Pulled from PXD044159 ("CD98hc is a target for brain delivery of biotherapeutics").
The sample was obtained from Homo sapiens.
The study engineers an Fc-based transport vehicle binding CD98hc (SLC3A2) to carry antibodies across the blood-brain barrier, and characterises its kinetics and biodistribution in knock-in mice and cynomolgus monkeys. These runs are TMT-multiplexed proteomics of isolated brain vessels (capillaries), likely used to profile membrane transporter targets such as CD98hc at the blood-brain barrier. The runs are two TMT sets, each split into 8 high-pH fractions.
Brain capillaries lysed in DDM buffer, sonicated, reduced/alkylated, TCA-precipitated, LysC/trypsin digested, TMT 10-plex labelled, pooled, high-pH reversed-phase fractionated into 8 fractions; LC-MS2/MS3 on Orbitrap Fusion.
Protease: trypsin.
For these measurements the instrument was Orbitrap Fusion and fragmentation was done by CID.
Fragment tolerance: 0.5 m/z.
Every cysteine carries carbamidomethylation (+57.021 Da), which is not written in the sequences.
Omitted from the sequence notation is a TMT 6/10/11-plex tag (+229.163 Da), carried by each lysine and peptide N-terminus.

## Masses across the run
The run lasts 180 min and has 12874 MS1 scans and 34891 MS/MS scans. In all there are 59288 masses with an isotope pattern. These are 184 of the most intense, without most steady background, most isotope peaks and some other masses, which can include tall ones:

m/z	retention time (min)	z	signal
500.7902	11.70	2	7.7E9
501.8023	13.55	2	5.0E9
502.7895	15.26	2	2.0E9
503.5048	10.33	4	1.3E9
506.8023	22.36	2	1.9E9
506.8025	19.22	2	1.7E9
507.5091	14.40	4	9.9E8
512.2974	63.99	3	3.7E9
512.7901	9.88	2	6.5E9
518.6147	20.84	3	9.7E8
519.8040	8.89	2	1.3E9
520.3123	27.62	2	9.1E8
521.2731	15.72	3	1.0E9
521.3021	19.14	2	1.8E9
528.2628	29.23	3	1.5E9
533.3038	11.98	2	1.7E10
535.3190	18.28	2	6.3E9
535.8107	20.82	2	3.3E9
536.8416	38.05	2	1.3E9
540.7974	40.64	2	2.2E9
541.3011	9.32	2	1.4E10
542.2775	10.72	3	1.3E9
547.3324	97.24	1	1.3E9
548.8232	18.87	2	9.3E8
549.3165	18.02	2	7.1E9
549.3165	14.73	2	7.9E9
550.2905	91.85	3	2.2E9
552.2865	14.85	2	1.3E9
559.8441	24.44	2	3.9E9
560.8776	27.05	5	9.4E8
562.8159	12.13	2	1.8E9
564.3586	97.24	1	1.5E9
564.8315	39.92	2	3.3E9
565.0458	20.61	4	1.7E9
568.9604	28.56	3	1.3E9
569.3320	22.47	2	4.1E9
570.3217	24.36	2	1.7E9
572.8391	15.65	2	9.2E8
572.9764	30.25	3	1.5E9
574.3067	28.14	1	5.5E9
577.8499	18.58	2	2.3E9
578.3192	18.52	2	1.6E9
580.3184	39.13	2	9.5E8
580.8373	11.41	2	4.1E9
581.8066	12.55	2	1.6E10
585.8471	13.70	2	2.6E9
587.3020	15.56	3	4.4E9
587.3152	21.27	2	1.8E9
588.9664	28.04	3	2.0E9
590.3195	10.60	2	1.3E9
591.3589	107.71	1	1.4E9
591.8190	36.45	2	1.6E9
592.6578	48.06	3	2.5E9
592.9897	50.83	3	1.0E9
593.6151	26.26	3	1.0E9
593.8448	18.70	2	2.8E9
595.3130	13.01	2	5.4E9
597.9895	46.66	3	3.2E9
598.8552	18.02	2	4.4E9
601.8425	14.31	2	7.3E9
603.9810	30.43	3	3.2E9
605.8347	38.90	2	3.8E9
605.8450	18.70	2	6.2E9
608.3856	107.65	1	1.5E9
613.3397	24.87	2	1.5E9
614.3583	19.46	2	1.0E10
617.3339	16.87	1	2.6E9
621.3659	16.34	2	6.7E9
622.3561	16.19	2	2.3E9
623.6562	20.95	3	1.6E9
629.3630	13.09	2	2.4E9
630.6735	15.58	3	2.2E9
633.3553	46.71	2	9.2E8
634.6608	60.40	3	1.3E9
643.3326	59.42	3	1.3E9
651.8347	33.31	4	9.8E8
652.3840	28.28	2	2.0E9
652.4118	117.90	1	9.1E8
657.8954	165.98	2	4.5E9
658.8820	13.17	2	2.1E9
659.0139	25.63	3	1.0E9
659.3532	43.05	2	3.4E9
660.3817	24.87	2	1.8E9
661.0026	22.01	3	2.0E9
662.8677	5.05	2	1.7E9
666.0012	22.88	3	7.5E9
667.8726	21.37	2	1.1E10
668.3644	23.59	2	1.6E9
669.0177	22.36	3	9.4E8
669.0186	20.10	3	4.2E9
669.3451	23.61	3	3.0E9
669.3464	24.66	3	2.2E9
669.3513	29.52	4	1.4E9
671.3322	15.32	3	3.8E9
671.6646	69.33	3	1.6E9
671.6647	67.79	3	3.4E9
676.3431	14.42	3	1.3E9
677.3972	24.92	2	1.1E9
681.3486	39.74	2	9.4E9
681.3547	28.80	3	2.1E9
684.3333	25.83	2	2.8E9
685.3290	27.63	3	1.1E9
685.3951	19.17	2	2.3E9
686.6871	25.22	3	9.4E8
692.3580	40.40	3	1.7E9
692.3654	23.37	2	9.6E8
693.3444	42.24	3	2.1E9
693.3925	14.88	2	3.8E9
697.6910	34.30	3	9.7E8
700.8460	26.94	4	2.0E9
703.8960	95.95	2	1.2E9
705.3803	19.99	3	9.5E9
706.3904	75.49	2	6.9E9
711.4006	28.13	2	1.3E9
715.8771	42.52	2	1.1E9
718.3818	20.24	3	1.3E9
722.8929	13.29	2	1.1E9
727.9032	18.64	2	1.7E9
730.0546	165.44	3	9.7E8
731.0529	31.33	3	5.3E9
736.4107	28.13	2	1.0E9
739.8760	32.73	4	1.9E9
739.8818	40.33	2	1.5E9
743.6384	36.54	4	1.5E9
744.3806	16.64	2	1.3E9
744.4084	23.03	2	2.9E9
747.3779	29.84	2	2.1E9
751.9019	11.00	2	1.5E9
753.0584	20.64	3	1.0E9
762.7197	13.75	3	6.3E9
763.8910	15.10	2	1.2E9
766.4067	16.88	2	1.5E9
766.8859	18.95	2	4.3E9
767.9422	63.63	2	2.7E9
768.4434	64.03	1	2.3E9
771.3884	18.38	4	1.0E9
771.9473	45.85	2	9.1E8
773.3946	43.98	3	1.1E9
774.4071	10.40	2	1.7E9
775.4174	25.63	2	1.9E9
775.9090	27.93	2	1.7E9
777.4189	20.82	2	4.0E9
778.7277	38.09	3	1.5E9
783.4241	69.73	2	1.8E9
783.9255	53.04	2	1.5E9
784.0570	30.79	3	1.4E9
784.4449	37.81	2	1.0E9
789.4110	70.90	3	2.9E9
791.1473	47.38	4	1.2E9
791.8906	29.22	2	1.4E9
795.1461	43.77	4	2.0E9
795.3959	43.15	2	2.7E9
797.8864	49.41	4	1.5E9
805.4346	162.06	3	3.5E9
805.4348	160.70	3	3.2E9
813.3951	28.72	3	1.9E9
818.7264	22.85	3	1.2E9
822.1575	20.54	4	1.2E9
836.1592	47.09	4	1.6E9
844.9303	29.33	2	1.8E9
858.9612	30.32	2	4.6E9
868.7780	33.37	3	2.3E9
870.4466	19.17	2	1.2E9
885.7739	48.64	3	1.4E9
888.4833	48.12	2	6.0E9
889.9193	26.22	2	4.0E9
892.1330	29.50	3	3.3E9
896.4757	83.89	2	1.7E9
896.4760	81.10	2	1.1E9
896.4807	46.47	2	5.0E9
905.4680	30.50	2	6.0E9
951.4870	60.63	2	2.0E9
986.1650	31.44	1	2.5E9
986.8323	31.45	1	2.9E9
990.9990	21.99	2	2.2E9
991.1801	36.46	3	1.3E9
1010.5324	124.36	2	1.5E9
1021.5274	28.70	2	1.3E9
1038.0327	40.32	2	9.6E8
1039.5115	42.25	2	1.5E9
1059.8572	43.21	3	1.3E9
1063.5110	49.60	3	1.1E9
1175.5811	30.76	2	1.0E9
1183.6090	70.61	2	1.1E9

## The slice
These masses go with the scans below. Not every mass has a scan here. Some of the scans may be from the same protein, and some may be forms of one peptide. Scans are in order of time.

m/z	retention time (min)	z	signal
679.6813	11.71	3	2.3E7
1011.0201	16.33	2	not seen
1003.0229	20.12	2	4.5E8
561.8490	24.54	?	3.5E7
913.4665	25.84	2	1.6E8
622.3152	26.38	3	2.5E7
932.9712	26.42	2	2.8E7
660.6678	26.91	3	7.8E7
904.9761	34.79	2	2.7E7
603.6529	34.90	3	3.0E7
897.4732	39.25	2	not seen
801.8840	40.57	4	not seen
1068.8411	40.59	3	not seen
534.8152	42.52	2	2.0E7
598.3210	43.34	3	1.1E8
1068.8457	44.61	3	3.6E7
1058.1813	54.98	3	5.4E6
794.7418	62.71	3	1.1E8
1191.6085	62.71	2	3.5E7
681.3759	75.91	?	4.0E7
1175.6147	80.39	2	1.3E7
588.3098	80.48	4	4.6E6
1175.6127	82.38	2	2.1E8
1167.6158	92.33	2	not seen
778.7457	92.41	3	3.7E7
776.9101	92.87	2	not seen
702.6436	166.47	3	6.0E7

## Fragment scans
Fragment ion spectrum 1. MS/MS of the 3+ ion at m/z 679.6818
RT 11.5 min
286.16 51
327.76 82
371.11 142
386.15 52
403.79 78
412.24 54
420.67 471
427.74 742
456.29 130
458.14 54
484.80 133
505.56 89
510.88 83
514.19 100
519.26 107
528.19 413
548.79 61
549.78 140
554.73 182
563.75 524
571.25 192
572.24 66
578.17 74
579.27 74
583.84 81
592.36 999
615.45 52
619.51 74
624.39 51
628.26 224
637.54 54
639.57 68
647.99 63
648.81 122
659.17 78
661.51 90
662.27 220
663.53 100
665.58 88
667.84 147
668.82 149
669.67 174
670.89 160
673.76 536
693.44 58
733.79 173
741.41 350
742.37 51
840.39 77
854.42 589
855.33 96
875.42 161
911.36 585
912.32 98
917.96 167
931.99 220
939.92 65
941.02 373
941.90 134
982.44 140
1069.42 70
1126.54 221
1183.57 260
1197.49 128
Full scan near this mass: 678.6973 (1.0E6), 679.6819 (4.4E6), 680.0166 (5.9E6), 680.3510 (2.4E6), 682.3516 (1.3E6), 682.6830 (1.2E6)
Sequence: RGPNGEAGSAGP[Oxidation]P[Oxidation]GP[Oxidation]P[Oxidation]GLR
Confidence: moderate, 75%
Peak annotations: b11²⁺ (592.36); y8²⁺ (427.74); y8 (854.42); y9 or b7 (911.36); precursor-H2O³⁺ (673.76); y12²⁺ or b10²⁺ (563.75); b6²⁺ (420.67); b9²⁺ (528.19); y7 (741.41); b11 (1183.57); y6 (628.26); y12 or b10 (1126.54); b18²⁺ (931.99); y5 (571.25); b10-H2O²⁺ or y12-H2O²⁺ (554.73); b14²⁺ (733.79); b17²⁺ (875.42); y10 (982.44); b8²⁺ (484.80); y9²⁺ or b7²⁺ (456.29); y13 (1197.49); b12²⁺ (648.81); b9-H2O²⁺ (519.26); y8+i (855.33); b4²⁺ (327.76); b6 (840.39); y11 (1069.42); y5+i (572.24); b5-H2O (693.44); y4 (458.14); b1 (386.15); y7+i (742.37); y5²⁺ (286.16)

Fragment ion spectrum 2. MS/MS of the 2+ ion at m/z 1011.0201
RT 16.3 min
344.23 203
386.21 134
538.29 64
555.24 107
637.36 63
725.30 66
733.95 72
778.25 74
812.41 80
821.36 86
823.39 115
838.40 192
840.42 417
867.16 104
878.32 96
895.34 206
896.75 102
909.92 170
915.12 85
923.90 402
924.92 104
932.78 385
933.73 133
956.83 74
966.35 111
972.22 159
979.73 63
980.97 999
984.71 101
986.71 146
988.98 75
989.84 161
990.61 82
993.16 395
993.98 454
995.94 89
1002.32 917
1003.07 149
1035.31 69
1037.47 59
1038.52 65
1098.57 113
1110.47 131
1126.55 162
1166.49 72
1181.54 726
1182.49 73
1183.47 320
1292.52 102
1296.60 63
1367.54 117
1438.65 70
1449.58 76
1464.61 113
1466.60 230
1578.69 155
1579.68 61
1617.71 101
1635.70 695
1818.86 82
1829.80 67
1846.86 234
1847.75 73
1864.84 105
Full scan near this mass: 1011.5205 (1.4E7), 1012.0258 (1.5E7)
Sequence: RGPNGEAGSAGP[Oxidation]P[Oxidation]GPP[Oxidation]GLR
Confidence: moderate, 65%
Close rivals: RGPNGEAGSAGP[Oxidation]P[Oxidation]GP[Oxidation]PGLR (very weak, 10%)
The site of the modification is ambiguous.
Peak annotations (first sequence): precursor-H2O²⁺ (1002.32); y13 (1181.54); y18 (1635.70); b6 (840.42); b18²⁺ (923.90); b11 (1183.47); b18 (1846.86); b14 (1466.60); y9 (895.34); y8 (838.40); b10 (1126.55); y17 (1578.69); b1 (386.21); y12 (1110.47); y15 (1367.54); b6-NH3 (823.39); a10 (1098.57); y16-NH3 (1464.61); y10 (966.35); y5 (555.24); y14-H2O (1292.52); y18-H2O (1617.71); y9-NH3 (878.32); y8-NH3 (821.36); a18 (1818.86); a6 (812.41); b14-NH3 (1449.58); y13+i (1182.49); b18+i (1847.75); b11-NH3 (1166.49); b14²⁺ (733.95); a14 (1438.65); b18-NH3 (1829.80); y7 (725.30); b9-NH3 (1038.52); y5-NH3 (538.29); b4-NH3 (637.36); b12 (1296.60); y17+i (1579.68); b9-H2O (1037.47)

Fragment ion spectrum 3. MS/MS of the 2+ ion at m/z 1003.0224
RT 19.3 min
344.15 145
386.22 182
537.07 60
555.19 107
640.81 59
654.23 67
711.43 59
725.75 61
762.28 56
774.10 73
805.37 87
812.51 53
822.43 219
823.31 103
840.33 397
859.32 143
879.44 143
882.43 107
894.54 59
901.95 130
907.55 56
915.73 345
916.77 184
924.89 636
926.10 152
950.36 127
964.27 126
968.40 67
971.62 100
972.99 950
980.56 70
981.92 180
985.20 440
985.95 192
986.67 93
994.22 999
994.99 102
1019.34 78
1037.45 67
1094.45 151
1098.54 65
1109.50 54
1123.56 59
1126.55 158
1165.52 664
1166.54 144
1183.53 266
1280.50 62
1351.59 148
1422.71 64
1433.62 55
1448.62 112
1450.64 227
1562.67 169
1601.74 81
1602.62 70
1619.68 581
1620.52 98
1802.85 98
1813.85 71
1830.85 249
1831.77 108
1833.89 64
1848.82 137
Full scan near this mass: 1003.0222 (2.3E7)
Sequence: RGPNGEAGSAGPP[Oxidation]GPP[Oxidation]GLR
Confidence: moderate, 70%
Peak annotations: precursor-H2O²⁺ (994.22); y13 (1165.52); y18 (1619.68); b6 (840.33); b18²⁺ (915.73); b11 (1183.53); b18 (1830.85); b14 (1450.64); y8 (822.43); b1 (386.22); y17 (1562.67); b10 (1126.55); y12 (1094.45); y15 (1351.59); b17²⁺ (859.32); y9 (879.44); y10 or b8-H2O (950.36); y16-NH3 (1448.62); b18+i (1831.77); y5 (555.19); y18+i (1620.52); a18 (1802.85); y8-NH3 (805.37); y18-H2O (1601.74); y11-H2O (1019.34); b18-NH3 (1813.85); b8 (968.40); b4 (654.23); a10 (1098.54); a14 (1422.71); b12 (1280.50); b14²⁺ (725.75); b5 (711.43); b12²⁺ (640.81); b7-NH3 (894.54); b14-NH3 (1433.62); b10-NH3 (1109.50); a6 (812.51)

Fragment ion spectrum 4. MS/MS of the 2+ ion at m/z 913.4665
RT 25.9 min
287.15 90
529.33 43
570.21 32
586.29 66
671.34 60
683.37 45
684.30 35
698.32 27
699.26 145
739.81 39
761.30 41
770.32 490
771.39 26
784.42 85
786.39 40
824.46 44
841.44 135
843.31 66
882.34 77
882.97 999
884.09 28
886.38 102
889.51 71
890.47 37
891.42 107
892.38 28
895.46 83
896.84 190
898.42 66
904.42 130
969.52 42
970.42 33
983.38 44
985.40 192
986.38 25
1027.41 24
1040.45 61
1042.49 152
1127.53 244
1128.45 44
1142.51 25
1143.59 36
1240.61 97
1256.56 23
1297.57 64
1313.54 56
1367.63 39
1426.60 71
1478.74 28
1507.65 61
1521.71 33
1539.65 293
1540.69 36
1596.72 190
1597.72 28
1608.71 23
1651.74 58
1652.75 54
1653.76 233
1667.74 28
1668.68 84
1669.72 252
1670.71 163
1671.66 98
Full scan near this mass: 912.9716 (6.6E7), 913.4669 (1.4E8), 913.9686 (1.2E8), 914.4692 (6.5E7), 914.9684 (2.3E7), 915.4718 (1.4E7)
Sequence: GP[Oxidation]P[Oxidation]GESGAAGPTGPIGSR
Confidence: strong, 90%
Peak annotations: y17²⁺ (770.32); y17 (1539.65); y13 (1127.53); b9 (985.40); b10 (1042.49); b5 (699.26); y9 (841.44); precursor-H2O²⁺ (904.42); a8 (886.38); b12 (1240.61); b1 (287.15); y8 (784.42); y10-NH3 (895.46); y16 (1426.60); b7 (843.31); y6 (586.29); b13 (1297.57); y12 (1040.45); b15 (1507.65); a5 (671.34); b17 (1651.74); y15 (1313.54); b17+i (1652.75); y13+i (1128.45); y9-NH3 (824.46); y11 (983.38); y5 (529.33); y17-H2O²⁺ (761.30); b6 (786.39); y17+i (1540.69); y17-H2O (1521.71); b4 (570.21); b9+i (986.38); y14 (1256.56)

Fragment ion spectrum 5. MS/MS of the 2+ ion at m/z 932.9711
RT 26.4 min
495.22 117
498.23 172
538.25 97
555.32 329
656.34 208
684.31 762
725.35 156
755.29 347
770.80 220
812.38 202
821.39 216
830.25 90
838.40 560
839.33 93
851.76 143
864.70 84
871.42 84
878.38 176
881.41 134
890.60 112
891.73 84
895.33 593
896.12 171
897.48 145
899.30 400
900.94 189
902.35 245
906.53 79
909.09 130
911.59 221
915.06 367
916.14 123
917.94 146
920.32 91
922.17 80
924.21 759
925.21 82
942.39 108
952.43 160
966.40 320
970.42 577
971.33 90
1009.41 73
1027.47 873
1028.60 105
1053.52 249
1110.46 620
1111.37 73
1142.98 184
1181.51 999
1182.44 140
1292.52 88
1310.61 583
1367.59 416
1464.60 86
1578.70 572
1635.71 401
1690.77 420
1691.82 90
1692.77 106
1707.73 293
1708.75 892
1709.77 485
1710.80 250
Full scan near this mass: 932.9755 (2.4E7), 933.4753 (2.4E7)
Sequence: GPNGEAGSAGP[Oxidation]P[Oxidation]GPP[Oxidation]GLR
Confidence: weak, 60%
Close rivals: GPNGEAGSAGPP[Oxidation]GP[Oxidation]P[Oxidation]GLR (very weak, 5%)
The site of the modification is ambiguous.
Peak annotations (first sequence): y13 (1181.51); b10 (1027.47); b5 (684.31); precursor-H2O²⁺ (924.21); y12 (1110.46); y9 (895.33); y14 (1310.61); b9 (970.42); y17 (1578.70); y8 (838.40); b17 (1690.77); y15 (1367.59); b8 (899.30); b6 (755.29); y5 (555.32); y10 (966.40); y11 (1053.52); y8-NH3 (821.39); a5 (656.34); b7 (812.38); y9-NH3 (878.38); b3 (498.23); b9-H2O (952.43); y7 (725.35); y13+i (1182.44); b8-H2O (881.41); a9 (942.39); b10+i (1028.60); b4-NH3 or y5-NH3 (538.25); y8+i (839.33); b17+i (1691.82); b9+i (971.33); b13-H2O or y14-H2O (1292.52); y16-NH3 (1464.60); a8 (871.42); y12+i (1111.37); b10-H2O (1009.41)

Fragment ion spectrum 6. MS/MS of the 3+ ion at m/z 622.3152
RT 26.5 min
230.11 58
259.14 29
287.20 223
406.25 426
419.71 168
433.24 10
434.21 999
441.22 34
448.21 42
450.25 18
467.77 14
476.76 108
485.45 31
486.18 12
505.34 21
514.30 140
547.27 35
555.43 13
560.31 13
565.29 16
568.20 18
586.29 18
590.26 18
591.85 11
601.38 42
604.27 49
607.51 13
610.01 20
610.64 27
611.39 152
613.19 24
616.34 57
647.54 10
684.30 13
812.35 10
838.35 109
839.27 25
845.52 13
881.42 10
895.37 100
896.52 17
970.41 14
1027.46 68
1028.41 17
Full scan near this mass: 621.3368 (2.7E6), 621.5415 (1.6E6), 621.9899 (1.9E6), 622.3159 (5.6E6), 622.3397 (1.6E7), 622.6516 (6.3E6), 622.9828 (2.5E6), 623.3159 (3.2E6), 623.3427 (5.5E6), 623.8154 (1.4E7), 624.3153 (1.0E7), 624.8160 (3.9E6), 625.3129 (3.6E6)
Sequence: GPNGEAGSAGPP[Oxidation]GP[Oxidation]P[Oxidation]GLR
Confidence: very weak, 25%
Close rivals: GPNGEAGSAGP[Oxidation]P[Oxidation]GPP[Oxidation]GLR (very weak, 10%)
The site of the modification is ambiguous.
Peak annotations (first sequence): b1 (287.20); y8²⁺ (419.71); y6-NH3 (611.39); b10²⁺ (514.30); y8 (838.35); b9-H2O²⁺ (476.76); y9 (895.37); b10 (1027.46); precursor-H2O³⁺ (616.34); y9²⁺ (448.21); y4-NH3 (441.22); a1 (259.14); y8+i (839.27); b10-H2O²⁺ (505.34); y9+i (896.52); b10+i (1028.41)

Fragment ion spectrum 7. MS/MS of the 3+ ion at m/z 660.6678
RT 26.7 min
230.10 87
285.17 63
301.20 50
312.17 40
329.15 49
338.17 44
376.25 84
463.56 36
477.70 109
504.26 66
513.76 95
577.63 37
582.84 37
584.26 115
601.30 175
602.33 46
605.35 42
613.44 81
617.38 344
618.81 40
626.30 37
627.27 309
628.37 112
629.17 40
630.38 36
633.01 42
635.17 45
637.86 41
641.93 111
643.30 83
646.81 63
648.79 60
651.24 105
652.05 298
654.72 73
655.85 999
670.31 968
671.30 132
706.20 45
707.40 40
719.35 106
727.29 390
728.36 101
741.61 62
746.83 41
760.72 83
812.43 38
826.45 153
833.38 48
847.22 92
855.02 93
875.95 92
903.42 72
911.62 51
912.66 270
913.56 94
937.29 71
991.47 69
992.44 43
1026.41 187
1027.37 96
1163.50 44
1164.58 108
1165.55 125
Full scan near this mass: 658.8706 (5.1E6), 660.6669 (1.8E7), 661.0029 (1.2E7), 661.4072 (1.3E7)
Sequence: GPNGDAGRP[Oxidation]GEPGLMGPR
Confidence: strong, 90%
Peak annotations: y13²⁺ (655.85); b5 (670.31); y7 (727.29); b11²⁺ (627.27); y10 (1026.41); b15²⁺ (826.45); b5+i (671.30); y11-NH3 (1165.55); b8²⁺ (477.70); y11-H2O (1164.58); y7+i (728.36); y10+i (1027.37); y10²⁺ (513.76); b16²⁺ (855.02); y17²⁺ (847.22); b14²⁺ (760.72); precursor-H2O³⁺ (654.72); b17²⁺ (903.42); y3 (329.15); y3-NH3 (312.17)

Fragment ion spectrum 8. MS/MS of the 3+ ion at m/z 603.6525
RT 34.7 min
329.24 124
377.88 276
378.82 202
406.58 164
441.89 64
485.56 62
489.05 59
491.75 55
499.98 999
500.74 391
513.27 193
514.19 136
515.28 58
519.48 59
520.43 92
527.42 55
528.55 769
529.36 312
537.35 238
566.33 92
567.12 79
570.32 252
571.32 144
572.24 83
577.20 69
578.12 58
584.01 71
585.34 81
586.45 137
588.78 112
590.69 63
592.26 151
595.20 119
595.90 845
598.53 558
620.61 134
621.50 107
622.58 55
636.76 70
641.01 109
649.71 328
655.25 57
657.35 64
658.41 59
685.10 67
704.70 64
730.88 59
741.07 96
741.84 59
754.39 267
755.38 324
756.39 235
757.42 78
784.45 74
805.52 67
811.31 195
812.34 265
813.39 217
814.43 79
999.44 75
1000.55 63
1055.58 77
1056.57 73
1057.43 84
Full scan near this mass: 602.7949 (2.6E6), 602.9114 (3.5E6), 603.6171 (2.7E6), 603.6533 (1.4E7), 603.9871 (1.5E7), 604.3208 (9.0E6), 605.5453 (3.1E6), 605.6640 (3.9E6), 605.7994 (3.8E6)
Sequence: GEIGAVGNAGP[Oxidation]AGP[Oxidation]AGPR
Confidence: weak, 55%
Close rivals: GEIGAVGNAGP[Oxidation]AGPAGP[Oxidation]R (very weak, 20%)
The site of the modification is ambiguous.
Peak annotations (first sequence): b9²⁺ (499.98); b10²⁺ (528.55); y8²⁺ (377.88); y8 (754.39); y6 (570.32); y9 (811.31); y5 (513.27); y9²⁺ (406.58); b4 (586.45); b12²⁺ (620.61); y3 (329.24); y15²⁺ (641.01); b15²⁺ (741.07); b10 (1055.58); b5 (657.35); y10²⁺ (441.89); y12²⁺ (527.42)

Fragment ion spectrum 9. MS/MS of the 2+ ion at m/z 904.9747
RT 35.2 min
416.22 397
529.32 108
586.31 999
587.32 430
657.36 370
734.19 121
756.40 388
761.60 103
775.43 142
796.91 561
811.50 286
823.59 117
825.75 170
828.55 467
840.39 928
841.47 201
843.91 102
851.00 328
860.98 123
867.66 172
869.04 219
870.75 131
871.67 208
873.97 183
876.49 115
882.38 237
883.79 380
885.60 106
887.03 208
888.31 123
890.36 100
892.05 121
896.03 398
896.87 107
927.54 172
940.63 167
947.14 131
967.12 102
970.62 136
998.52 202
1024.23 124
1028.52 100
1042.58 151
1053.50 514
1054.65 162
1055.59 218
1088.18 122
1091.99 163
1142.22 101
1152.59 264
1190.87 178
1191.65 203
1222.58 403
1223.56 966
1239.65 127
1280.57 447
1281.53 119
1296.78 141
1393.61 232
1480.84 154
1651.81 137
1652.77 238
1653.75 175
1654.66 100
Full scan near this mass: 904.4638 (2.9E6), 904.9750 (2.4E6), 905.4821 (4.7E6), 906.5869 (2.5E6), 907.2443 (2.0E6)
Sequence: no confident match

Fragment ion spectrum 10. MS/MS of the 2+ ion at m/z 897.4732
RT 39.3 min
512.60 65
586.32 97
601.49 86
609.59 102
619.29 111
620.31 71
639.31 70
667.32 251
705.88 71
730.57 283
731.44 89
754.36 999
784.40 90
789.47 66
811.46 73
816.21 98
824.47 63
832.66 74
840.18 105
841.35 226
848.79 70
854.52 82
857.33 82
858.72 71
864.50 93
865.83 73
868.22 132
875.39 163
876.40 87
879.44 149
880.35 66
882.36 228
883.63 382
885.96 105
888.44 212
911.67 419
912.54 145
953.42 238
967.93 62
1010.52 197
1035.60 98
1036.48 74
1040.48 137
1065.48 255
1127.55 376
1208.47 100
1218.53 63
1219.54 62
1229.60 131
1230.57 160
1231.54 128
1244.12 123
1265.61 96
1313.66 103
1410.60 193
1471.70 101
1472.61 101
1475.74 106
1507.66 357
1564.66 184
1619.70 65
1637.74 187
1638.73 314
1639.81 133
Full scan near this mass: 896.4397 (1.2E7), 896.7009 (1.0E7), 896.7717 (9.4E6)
Compared with scan 4, this peptide measures about 31.99 Da lighter. Recurring here: scan 4's y6, y8, y9, y12, y13 and y15. Moved by the same mass: scan 4's b5 to 667.32, b6 to 754.36, b7 to 811.46, b9 to 953.42, b10 to 1010.52.
Sequence: GPPGESGAAGPTGPIGSR
Confidence: very strong, 99%
Peak annotations: b6 (754.36); y13 (1127.55); y17 (1507.66); b5 (667.32); b9 (953.42); b8 (882.36); y9 (841.35); precursor-H2O²⁺ (888.44); b10 (1010.52); y16 (1410.60); y12 (1040.48); b15 (1475.74); y15 (1313.66); b12 (1208.47); y6 (586.32); b13 (1265.61); b8-H2O (864.50); y8 (784.40); b7 (811.46); y16²⁺ (705.88); a5 (639.31); b17 (1619.70); y9-NH3 (824.47)

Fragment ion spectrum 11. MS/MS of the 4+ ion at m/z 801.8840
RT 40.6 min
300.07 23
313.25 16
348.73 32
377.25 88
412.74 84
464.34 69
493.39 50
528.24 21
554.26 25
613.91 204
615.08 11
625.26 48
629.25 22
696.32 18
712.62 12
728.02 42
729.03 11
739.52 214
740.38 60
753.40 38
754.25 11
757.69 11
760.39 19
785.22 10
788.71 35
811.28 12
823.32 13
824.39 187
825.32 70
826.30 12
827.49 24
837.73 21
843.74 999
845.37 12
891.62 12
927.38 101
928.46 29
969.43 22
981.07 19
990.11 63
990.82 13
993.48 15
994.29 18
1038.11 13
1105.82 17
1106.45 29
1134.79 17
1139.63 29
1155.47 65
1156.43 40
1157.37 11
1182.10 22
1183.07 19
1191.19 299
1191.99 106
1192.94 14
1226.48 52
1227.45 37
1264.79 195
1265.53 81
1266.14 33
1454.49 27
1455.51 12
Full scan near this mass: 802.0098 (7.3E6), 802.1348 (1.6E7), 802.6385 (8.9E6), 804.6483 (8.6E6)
Sequence: GPP[Oxidation]GAAGAP[Oxidation]GPQGFQGP[Oxidation]AGEP[Oxidation]GEP[Oxidation]GQTGPAGAR
Confidence: very weak, 35%
Peak annotations: y25²⁺ (1191.19); y13²⁺ (613.91); b8 (824.39); y10 (927.38); b7²⁺ (377.25); b8²⁺ (412.74); b8+i (825.32); y10²⁺ (464.34); b20²⁺ (990.11); b5 (625.26); b7 (753.40); b23²⁺ (1139.63); y10+i (928.46); y23²⁺ (1106.45); b4 (554.26); y18²⁺ (827.49); y25-H2O²⁺ (1182.10); y7 (629.25); y6 (528.24); b6 (696.32); b7+i (754.25)

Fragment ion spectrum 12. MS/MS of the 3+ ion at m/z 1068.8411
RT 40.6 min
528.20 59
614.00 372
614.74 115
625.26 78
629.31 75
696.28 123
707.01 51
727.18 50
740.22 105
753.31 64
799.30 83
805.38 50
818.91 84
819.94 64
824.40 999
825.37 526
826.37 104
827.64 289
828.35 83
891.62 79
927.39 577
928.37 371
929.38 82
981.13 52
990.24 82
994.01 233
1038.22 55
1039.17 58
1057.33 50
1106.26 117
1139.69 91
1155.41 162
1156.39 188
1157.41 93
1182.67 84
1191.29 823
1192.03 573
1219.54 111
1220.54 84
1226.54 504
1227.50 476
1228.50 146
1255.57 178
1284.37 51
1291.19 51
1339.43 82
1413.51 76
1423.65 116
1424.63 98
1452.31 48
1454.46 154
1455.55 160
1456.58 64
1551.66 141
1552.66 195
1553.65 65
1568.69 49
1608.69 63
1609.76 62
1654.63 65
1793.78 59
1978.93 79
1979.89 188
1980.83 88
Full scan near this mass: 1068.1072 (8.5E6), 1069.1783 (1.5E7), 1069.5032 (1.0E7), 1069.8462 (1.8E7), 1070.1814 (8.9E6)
Sequence: GPP[Oxidation]GAAGAP[Oxidation]GPQGFQGP[Oxidation]AGEP[Oxidation]GEP[Oxidation]GQTGPAGAR
Confidence: very weak, 35%
Peak annotations: b8 (824.40); y25²⁺ (1191.29); y10 (927.39); b8+i (825.37); y13 (1226.54); y13+i (1227.50); y13²⁺ (614.00); y10+i (928.37); y18²⁺ (827.64); y27²⁺ (1255.57); b15 (1551.66); b6 (696.28); y23²⁺ (1106.26); b14 (1423.65); b12 (1219.54); y8-NH3 (740.22); b14+i (1424.63); b23²⁺ (1139.69); b12+i (1220.54); y17²⁺ (799.30); b27²⁺ (1339.43); b20²⁺ (990.24); b20 (1978.93); y19²⁺ (891.62); b5 (625.26); y7 (629.31); b7 (753.31); b16 (1608.69); b16+i (1609.76); y6 (528.20); b20-H2O²⁺ (981.13); y15²⁺ (707.01); y22²⁺ (1057.33); b16²⁺ (805.38)

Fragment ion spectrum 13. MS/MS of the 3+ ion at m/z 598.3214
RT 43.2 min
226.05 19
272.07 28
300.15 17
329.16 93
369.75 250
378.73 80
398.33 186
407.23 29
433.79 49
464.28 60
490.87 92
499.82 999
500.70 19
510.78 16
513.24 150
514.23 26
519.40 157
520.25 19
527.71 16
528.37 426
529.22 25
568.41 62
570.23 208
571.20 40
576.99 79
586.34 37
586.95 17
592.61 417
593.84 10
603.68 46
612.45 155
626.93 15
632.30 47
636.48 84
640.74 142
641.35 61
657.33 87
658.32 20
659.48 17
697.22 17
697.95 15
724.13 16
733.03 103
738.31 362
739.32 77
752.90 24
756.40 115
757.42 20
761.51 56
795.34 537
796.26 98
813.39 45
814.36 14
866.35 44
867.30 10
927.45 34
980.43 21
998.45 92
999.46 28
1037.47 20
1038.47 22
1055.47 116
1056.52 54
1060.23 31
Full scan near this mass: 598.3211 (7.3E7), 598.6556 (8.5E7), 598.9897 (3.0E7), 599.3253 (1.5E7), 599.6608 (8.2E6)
Sequence: GEIGAVGNAGPAGP[Oxidation]AGPR
Confidence: moderate, 75%
Peak annotations: b9²⁺ (499.82); y9 (795.34); b10²⁺ (528.37); precursor-H2O³⁺ (592.61); y8 (738.31); y8²⁺ (369.75); y6 (570.23); y9²⁺ (398.33); y12²⁺ or b10-H2O²⁺ (519.40); b12²⁺ (612.45); y5 (513.24); b13²⁺ (640.74); b10 (1055.47); b6 (756.40); b15²⁺ (733.03); y9+i (796.26); y3 (329.16); b9 (998.45); y11²⁺ or b9-H2O²⁺ (490.87); b5 (657.33); b11²⁺ (576.99); y8+i (739.32); y7 (641.35); b16²⁺ (761.51); b10+i (1056.52); y10²⁺ (433.79); b7 (813.39); y10 (866.35); y6+i (571.20); b4 (586.34); b8 (927.45); y2 (272.07); b9+i (999.46); y5+i (514.23); b10-NH3 (1038.47); y11 (980.43); b6+i (757.42); b5+i (658.32); b7+i (814.36); y10+i (867.30)

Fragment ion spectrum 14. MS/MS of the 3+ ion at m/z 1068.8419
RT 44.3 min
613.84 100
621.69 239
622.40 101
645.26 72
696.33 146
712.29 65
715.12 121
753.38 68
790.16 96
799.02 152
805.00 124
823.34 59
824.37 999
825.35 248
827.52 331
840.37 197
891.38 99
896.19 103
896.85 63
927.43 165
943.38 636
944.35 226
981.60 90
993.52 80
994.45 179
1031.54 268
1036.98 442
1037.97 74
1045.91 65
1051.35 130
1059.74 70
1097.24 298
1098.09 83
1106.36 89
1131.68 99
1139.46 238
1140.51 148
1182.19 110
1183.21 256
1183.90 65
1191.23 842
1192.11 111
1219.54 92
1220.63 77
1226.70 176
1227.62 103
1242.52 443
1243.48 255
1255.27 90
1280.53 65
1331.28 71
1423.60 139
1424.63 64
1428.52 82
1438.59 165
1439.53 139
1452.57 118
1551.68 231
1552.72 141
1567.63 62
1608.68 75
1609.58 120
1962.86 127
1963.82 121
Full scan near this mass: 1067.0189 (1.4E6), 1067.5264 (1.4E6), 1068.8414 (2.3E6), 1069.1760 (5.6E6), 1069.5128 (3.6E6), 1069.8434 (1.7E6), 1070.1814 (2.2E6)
Sequence: GPP[Oxidation]GAAGAP[Oxidation]GPQGFQGPAGEP[Oxidation]GEP[Oxidation]GQTGP[Oxidation]AGAR
Confidence: very weak, 35%
Peak annotations: b8 (824.37); y25²⁺ (1191.23); y10 (943.38); y13 (1242.52); y18²⁺ (827.52); y13+i (1243.48); b8+i (825.35); y13²⁺ (621.69); b15 (1551.68); y10+i (944.35); b10 (994.45); y26²⁺ (1226.70); y17²⁺ (799.02); b6 (696.33); b15+i (1552.72); b14 (1423.60); b20 (1962.86); b16²⁺ (805.00); b20+i (1963.82); y25-H2O²⁺ (1182.19); y19²⁺ (891.38); b23²⁺ (1131.68); b12 (1219.54); y27²⁺ (1255.27); y23²⁺ (1106.36); y15 (1428.52); y21²⁺ (993.52); b12+i (1220.63); b16 (1608.68); y7 (645.26); b27²⁺ (1331.28); b7 (753.38); b14²⁺ (712.29); b26²⁺ (1280.53); b14+i (1424.63)

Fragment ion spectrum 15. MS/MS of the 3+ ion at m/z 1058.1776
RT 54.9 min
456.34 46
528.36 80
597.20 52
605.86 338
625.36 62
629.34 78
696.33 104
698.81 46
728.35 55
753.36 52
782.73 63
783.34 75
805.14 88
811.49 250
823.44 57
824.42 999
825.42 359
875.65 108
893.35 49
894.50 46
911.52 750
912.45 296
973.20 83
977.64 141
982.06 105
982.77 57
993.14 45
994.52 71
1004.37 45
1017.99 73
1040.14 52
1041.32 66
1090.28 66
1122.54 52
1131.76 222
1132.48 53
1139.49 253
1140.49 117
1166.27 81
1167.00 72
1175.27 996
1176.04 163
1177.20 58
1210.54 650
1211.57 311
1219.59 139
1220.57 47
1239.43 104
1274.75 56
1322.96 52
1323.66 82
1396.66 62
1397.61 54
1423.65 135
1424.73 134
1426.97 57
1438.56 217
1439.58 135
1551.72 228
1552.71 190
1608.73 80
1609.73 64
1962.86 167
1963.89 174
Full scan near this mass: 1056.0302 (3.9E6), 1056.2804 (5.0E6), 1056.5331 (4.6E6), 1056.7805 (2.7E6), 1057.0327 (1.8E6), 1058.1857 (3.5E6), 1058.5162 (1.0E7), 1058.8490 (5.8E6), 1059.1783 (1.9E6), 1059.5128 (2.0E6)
Sequence: GPP[Oxidation]GAAGAP[Oxidation]GPQGFQGPAGEP[Oxidation]GEPGQTGPAGAR
Confidence: moderate, 65%
Peak annotations: b8 (824.42); y25²⁺ (1175.27); y10 (911.52); y13 (1210.54); b8+i (825.42); y13²⁺ (605.86); y13+i (1211.57); y10+i (912.45); y18²⁺ (811.49); b15 (1551.72); b23²⁺ (1131.76); b15+i (1552.71); b20+i (1963.89); b20 (1962.86); y21²⁺ (977.64); b12 (1219.59); b14 (1423.65); b14+i (1424.73); y19²⁺ (875.65); b20²⁺ (982.06); b6 (696.33); y27²⁺ (1239.43); b16²⁺ (805.14); b20-H2O²⁺ (973.20); y6 (528.36); b16 (1608.73); y7 (629.34); y17²⁺ (783.34); b10 (994.52); y22²⁺ (1041.32); b16+i (1609.73); y15 (1396.66); b5 (625.36); y28²⁺ (1274.75); y15+i (1397.61); b27²⁺ (1322.96); b23-H2O²⁺ (1122.54); b7 (753.36); y10-H2O (893.35); b12+i (1220.57); y15²⁺ (698.81); y10²⁺ (456.34)

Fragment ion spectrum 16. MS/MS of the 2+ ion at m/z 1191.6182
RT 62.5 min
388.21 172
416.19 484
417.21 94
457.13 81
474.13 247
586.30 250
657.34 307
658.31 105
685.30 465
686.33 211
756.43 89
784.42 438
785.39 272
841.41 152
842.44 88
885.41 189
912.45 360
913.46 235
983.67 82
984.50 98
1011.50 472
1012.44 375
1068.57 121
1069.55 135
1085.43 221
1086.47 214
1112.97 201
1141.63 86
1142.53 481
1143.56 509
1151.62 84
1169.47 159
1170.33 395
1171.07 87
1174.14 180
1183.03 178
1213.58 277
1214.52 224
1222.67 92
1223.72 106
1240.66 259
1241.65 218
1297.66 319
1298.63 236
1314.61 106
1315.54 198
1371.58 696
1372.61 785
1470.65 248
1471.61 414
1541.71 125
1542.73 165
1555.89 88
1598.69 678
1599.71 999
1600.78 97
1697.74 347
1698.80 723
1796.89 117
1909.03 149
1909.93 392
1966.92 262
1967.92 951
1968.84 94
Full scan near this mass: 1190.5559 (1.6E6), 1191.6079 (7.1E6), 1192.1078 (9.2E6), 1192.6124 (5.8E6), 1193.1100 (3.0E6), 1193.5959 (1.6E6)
Sequence: GEP[Oxidation]GVVGAVGTAGP[Oxidation]SGPSGLP[Oxidation]GER
Confidence: very weak, 30%
Close rivals: GEP[Oxidation]GVVGAVGTAGPSGP[Oxidation]SGLP[Oxidation]GER (very weak, 5%)
The site of the modification is ambiguous.
Peak annotations (first sequence): y15 (1371.58); y18 (1598.69); b2 (416.19); y12 (1142.53); b9 (1011.50); b5 (685.30); b6 (784.42); b9+i (1012.44); b8 (912.45); y19 (1697.74); b13 (1297.66); a5 (657.34); y13 (1213.58); b6+i (785.39); y22 (1966.92); b12 (1240.66); b4 (586.30); y16 (1470.65); y4 (474.13); b13+i (1298.63); b8+i (913.46); y13+i (1214.52); y11 (1085.43); b12+i (1241.65); y9 (885.41); a2 (388.21); b11 (1169.47); b7 (841.41); b20 (1909.03); y17 (1541.71); b10 (1068.57); y20 (1796.89); y14 (1314.61); b2+i (417.21); b12-H2O (1222.67); a6 (756.43); b7+i (842.44); a11 (1141.63); b11-H2O (1151.62); y4-NH3 (457.13)

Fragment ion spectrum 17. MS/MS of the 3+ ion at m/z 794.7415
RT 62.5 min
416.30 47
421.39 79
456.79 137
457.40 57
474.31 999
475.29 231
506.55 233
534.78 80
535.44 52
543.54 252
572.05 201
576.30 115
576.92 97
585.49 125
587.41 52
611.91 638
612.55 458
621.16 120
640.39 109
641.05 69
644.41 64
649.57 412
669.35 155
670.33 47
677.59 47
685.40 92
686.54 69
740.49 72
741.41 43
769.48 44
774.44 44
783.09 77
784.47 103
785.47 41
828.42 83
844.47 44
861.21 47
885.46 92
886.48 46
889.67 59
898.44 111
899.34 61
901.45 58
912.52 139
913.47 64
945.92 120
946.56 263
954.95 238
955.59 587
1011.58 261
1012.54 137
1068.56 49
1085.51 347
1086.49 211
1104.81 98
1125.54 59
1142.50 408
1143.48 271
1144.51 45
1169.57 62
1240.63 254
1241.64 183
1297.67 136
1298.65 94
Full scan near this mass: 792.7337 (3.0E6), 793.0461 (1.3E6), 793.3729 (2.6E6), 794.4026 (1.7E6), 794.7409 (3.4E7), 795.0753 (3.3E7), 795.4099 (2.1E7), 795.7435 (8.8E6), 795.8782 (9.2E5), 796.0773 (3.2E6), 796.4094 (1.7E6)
Sequence: GEP[Oxidation]GVVGAVGTAGPSGP[Oxidation]SGLP[Oxidation]GER
Confidence: weak, 55%
Close rivals: GEP[Oxidation]GVVGAVGTAGP[Oxidation]SGPSGLP[Oxidation]GER (very weak, 15%)
The site of the modification is ambiguous.
Peak annotations (first sequence): y4 (474.31); b12-H2O²⁺ (611.91); b13²⁺ (649.57); y12 (1142.50); y11 (1085.51); y12+i (1143.48); b9 (1011.58); b12 (1240.63); y11²⁺ (543.54); b20²⁺ (954.95); y4+i (475.29); y11+i (1086.49); y12²⁺ (572.05); b12+i (1241.64); b8 (912.52); b9+i (1012.54); b8²⁺ (456.79); b13 (1297.67); b11²⁺ (585.49); b12²⁺ (621.16); b19²⁺ (898.44); b13-H2O²⁺ (640.39); b6 (784.47); b23²⁺ (1104.81); b13+i (1298.65); b5 (685.40); b8+i (913.47); y6 (644.41); b11 (1169.57); y12-NH3 (1125.54); y9 (901.45); y5 (587.41); b10 (1068.56); b2 (416.30); y8 (844.47); b6+i (785.47)

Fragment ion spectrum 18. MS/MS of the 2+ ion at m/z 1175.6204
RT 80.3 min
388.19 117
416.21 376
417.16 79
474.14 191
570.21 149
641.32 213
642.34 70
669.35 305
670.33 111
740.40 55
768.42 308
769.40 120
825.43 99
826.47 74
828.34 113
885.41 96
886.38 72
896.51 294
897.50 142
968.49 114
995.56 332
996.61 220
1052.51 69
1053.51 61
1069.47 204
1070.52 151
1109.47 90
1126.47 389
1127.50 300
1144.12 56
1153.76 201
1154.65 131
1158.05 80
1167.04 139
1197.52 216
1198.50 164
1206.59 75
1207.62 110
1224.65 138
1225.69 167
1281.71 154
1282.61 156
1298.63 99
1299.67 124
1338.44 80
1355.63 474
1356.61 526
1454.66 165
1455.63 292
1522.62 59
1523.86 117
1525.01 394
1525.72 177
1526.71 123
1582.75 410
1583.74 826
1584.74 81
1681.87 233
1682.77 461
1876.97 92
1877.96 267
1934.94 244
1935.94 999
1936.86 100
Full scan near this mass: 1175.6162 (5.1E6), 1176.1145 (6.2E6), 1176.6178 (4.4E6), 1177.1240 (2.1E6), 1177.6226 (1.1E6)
Sequence: GEPGVVGAVGTAGPSGPSGLP[Oxidation]GER
Confidence: moderate, 70%
Peak annotations: y15 (1355.63); y18 (1582.75); y12 (1126.47); b2 (416.21); b9 (995.56); b6 (768.42); b5 (669.35); y12+i (1127.50); b8 (896.51); y22 (1934.94); y19 (1681.87); b9+i (996.61); y13 (1197.52); a5 (641.32); y11 (1069.47); b11 (1153.76); y4 (474.14); y17 (1525.72); y16 (1454.66); y13+i (1198.50); b13+i (1282.61); b13 (1281.71); y11+i (1070.52); b4 (570.21); b8+i (897.50); b12 (1224.65); b11+i (1154.65); y17+i (1526.71); b6+i (769.40); a2 (388.19); y22²⁺ (968.49); y8 (828.34); b5+i (670.33); b7 (825.43); y14 (1298.63); y9 (885.41); b20 (1876.97); y12-NH3 (1109.47); b2+i (417.16); b12-H2O (1206.59); b16 (1522.62); a6 (740.40)

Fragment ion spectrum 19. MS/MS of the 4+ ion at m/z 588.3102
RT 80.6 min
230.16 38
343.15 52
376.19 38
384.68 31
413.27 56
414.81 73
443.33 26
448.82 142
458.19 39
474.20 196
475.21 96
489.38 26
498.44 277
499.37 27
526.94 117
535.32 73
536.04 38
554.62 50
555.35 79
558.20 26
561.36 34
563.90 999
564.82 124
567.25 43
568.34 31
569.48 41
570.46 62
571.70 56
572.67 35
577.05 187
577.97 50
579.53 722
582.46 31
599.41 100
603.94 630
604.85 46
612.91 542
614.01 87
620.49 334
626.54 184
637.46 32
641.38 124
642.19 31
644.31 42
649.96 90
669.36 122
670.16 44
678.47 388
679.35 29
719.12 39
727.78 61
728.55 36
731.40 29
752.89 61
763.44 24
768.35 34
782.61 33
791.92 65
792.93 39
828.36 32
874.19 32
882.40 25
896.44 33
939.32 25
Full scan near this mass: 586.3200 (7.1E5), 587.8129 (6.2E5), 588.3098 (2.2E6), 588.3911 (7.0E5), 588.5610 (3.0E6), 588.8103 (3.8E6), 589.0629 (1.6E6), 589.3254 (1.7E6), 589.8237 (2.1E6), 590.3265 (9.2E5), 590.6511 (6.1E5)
Sequence: GEPGVVGAVGTAGPSGPSGLP[Oxidation]GER
Confidence: moderate, 70%
Peak annotations: y12²⁺ (563.90); b12-H2O²⁺ (603.94); b12²⁺ (612.91); y15²⁺ (678.47); b9²⁺ (498.44); y4 (474.20); b8²⁺ (448.82); b5 (669.36); b10²⁺ (526.94); y13²⁺ (599.41); y14²⁺ (649.96); y18²⁺ (791.92); y3-H2O (343.15); b5+i (670.16); y6 (644.31); b6 (768.35); b8 (896.44); y8 (828.36); y7 (731.40); y17²⁺ (763.44)

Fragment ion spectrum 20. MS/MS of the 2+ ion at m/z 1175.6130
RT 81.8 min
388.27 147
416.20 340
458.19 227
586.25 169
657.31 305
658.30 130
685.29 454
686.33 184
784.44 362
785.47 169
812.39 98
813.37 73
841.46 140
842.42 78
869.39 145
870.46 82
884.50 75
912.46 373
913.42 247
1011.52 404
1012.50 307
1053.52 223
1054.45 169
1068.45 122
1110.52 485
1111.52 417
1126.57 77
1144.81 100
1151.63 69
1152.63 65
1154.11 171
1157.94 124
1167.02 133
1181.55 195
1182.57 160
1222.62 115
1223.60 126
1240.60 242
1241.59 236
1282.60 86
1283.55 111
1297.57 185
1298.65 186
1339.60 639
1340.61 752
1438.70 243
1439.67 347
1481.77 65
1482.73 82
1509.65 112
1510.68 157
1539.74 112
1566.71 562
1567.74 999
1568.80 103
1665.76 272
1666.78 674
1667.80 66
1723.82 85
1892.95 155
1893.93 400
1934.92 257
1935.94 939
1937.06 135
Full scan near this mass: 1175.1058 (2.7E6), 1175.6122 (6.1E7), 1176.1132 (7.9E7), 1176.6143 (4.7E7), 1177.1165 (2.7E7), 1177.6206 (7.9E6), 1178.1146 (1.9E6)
Sequence: GEP[Oxidation]GVVGAVGTAGPSGPSGLPGER
Confidence: moderate, 75%
Peak annotations: y15 (1339.60); y18 (1566.71); y12 (1110.52); b5 (685.29); y12+i (1111.52); b9 (1011.52); b8 (912.46); b6 (784.44); b2 (416.20); b9+i (1012.50); a5 (657.31); y19 (1665.76); y22 (1934.92); b8+i (913.42); y16 (1438.70); b12 (1240.60); b12+i (1241.59); y4 (458.19); y11 (1053.52); y13 (1181.55); b13+i (1298.65); b13 (1297.57); b5+i (686.33); b4 (586.25); b6+i (785.47); y11+i (1054.45); y13+i (1182.57); b20 (1892.95); a2 (388.27); y9 (869.39); b7 (841.46); b10 (1068.45); b12-H2O (1222.62); y17 (1509.65); y8 (812.39); y14 (1282.60); y9+i (870.46); b7+i (842.42); a8 (884.50); b11-H2O (1151.63); b15 (1481.77)

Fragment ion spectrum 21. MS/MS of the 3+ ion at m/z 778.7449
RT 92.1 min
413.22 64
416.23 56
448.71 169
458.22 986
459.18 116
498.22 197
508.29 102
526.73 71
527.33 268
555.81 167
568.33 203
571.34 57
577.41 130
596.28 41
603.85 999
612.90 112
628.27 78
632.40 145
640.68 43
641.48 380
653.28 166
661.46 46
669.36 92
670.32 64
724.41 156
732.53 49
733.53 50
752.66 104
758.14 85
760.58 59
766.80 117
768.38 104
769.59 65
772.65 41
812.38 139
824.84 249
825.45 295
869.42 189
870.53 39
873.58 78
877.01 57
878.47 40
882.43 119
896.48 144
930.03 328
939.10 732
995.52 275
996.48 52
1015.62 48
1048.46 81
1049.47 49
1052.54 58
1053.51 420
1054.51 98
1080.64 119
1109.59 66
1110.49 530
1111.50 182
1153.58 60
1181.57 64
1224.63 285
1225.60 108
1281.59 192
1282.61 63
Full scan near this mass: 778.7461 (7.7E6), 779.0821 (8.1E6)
Sequence: GEPGVVGAVGTAGPSGPSGLPGER
Confidence: very strong, 99%
Peak annotations: b12-H2O²⁺ (603.85); y4 (458.22); b20²⁺ (939.10); y12 (1110.49); y11 (1053.51); b13²⁺ (641.48); b20-H2O²⁺ (930.03); b7 (825.45); b12 (1224.63); b9 (995.52); b13 (1281.59); y9 (869.42); y12+i (1111.50); b8²⁺ (448.71); y12²⁺ (555.81); b15-H2O²⁺ (724.41); b13-H2O²⁺ (632.40); b8 (896.48); y8 (812.38); b11²⁺ (577.41); b19²⁺ (882.43); b23²⁺ (1080.64); y4+i (459.18); b12²⁺ (612.90); b12+i (1225.60); b6 (768.38); y11+i (1054.51); b5 (669.36); y6 (628.27); b19-H2O²⁺ (873.58); y13 (1181.57); b11 (1153.58); b10 (1052.54); y5 (571.34); b2 (416.23); b9+i (996.48); b15²⁺ (733.53); y23-H2O²⁺ (1015.62); y15-H2O²⁺ (661.46); b8-H2O (878.47); y9+i (870.53)

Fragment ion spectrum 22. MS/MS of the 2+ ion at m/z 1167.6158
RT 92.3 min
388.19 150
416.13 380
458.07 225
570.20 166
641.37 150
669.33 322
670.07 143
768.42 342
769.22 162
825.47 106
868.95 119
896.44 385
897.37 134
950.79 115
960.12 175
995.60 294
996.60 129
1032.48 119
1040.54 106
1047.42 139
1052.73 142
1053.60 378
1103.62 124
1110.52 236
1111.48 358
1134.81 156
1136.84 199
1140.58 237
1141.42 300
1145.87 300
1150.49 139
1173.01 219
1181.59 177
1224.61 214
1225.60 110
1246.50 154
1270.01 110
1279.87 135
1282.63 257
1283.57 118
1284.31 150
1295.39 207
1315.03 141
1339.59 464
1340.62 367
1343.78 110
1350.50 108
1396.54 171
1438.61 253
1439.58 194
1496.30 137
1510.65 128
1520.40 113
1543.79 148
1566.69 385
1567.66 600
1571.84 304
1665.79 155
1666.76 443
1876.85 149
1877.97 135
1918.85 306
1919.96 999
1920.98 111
Same neutral mass as scan 21, at another charge and at about the same time. Recurring here: scan 21's b7, b8, b9, b12, y4, y11, y12 and y13.
Sequence: GEPGVVGAVGTAGPSGPSGLPGER
Confidence: very strong, 99%
Peak annotations: y15 (1339.59); y18 (1566.69); b8 (896.44); b2 (416.13); y11 (1053.60); y15+i (1340.62); b6 (768.42); b5 (669.33); y22 (1918.85); b9 (995.60); y14 (1282.63); y16 (1438.61); y12 (1110.52); y4 (458.07); b12 (1224.61); y16+i (1439.58); y13 (1181.59); y22²⁺ (960.12); b4 (570.20); b6+i (769.22); y19 (1665.79); a5 (641.37); a2 (388.19); b20 (1876.85); b20+i (1877.97); b8+i (897.37); b9+i (996.60); y14+i (1283.57); b12+i (1225.60); b7 (825.47)

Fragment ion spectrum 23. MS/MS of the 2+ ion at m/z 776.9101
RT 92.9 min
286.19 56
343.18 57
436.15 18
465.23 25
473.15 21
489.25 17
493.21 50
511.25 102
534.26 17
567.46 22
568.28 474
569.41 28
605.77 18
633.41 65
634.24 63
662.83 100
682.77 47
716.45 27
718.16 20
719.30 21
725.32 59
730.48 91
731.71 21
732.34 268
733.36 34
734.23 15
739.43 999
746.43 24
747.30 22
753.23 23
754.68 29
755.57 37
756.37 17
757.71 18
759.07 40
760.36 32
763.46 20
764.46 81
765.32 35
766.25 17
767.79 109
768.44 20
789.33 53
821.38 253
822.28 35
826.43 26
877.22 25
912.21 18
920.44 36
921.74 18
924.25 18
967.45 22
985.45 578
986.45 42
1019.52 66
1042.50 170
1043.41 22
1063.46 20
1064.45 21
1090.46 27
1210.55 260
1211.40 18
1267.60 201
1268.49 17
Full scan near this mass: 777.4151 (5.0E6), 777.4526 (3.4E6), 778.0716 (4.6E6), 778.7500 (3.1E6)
Sequence: GSDGSVGPVGPAGPIG
Confidence: very strong, 99%
Peak annotations: b9 (985.45); y7 (568.28); b6 (732.34); b12 (1210.55); y10 (821.38); b13 (1267.60); b10 (1042.50); precursor-H2O²⁺ (767.79); y6 (511.25); y9 (764.46); b5 (633.41); y4 (343.18); y3 (286.19); b7 (789.33); y6-H2O (493.21); b9+i (986.45); y11 (920.44); y9+i (765.32); y10+i (822.28); b6+i (733.36); y7+i (569.41); y9-H2O (746.43); b9-H2O (967.45); b10+i (1043.41); y13 (1064.45); b12+i (1211.40); b3 (489.25); b13+i (1268.49)

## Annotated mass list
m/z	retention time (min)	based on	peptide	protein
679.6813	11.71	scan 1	RGPNGEAGSAGP[Oxidation]P[Oxidation]GP[Oxidation]P[Oxidation]GLR (uncertain)	COL1A2, if the peptide is right
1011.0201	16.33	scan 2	RGPNGEAGSAGP[Oxidation]P[Oxidation]GPP[Oxidation]GLR (uncertain)	COL1A2, if the peptide is right
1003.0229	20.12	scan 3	RGPNGEAGSAGPP[Oxidation]GPP[Oxidation]GLR (uncertain)	COL1A2, if the peptide is right
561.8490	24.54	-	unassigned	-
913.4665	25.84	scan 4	GP[Oxidation]P[Oxidation]GESGAAGPTGPIGSR	COL1A2
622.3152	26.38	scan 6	GPNGEAGSAGPP[Oxidation]GP[Oxidation]P[Oxidation]GLR (only a guess)	COL1A2, if the peptide is right
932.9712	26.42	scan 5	GPNGEAGSAGP[Oxidation]P[Oxidation]GPP[Oxidation]GLR (uncertain)	COL1A2, if the peptide is right
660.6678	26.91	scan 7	GPNGDAGRP[Oxidation]GEPGLMGPR	COL1A2
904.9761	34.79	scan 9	unassigned	-
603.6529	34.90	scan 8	GEIGAVGNAGP[Oxidation]AGP[Oxidation]AGPR (uncertain)	COL1A2, if the peptide is right
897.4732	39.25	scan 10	GPPGESGAAGPTGPIGSR	COL1A2
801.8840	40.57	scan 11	GPP[Oxidation]GAAGAP[Oxidation]GPQGFQGP[Oxidation]AGEP[Oxidation]GEP[Oxidation]GQTGPAGAR (only a guess)	COL1A2, if the peptide is right
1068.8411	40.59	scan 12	GPP[Oxidation]GAAGAP[Oxidation]GPQGFQGP[Oxidation]AGEP[Oxidation]GEP[Oxidation]GQTGPAGAR (only a guess)	COL1A2, if the peptide is right
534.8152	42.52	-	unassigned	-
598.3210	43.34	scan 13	GEIGAVGNAGPAGP[Oxidation]AGPR (uncertain)	COL1A2, if the peptide is right
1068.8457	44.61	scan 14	GPP[Oxidation]GAAGAP[Oxidation]GPQGFQGPAGEP[Oxidation]GEP[Oxidation]GQTGP[Oxidation]AGAR (only a guess)	COL1A2, if the peptide is right
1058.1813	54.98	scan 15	GPP[Oxidation]GAAGAP[Oxidation]GPQGFQGPAGEP[Oxidation]GEPGQTGPAGAR (uncertain)	COL1A2, if the peptide is right
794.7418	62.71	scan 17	GEP[Oxidation]GVVGAVGTAGPSGP[Oxidation]SGLP[Oxidation]GER (uncertain)	COL1A2, if the peptide is right
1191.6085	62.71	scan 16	GEP[Oxidation]GVVGAVGTAGP[Oxidation]SGPSGLP[Oxidation]GER (only a guess)	COL1A2, if the peptide is right
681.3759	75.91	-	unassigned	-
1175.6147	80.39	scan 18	GEPGVVGAVGTAGPSGPSGLP[Oxidation]GER (uncertain)	COL1A2, if the peptide is right
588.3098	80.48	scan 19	GEPGVVGAVGTAGPSGPSGLP[Oxidation]GER (uncertain)	COL1A2, if the peptide is right
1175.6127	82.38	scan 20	GEP[Oxidation]GVVGAVGTAGPSGPSGLPGER (uncertain)	COL1A2, if the peptide is right
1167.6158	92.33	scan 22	GEPGVVGAVGTAGPSGPSGLPGER	COL1A2
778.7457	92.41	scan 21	GEPGVVGAVGTAGPSGPSGLPGER	COL1A2
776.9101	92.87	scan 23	GSDGSVGPVGPAGPIG	COL1A2
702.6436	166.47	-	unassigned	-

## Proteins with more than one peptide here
- Scans 4, 7, 10, 21, 22 and 23: 4 peptides of Collagen alpha-2(I) chain (COL1A2, P08123). These scans cover residues 235-250, 433-450, 592-609 and 622-645 of its 1366 residues. Scans 1, 2, 3, 5, 6, 8, 11, 12, 13, 14, 15, 16, 17, 18, 19 and 20 may belong here too.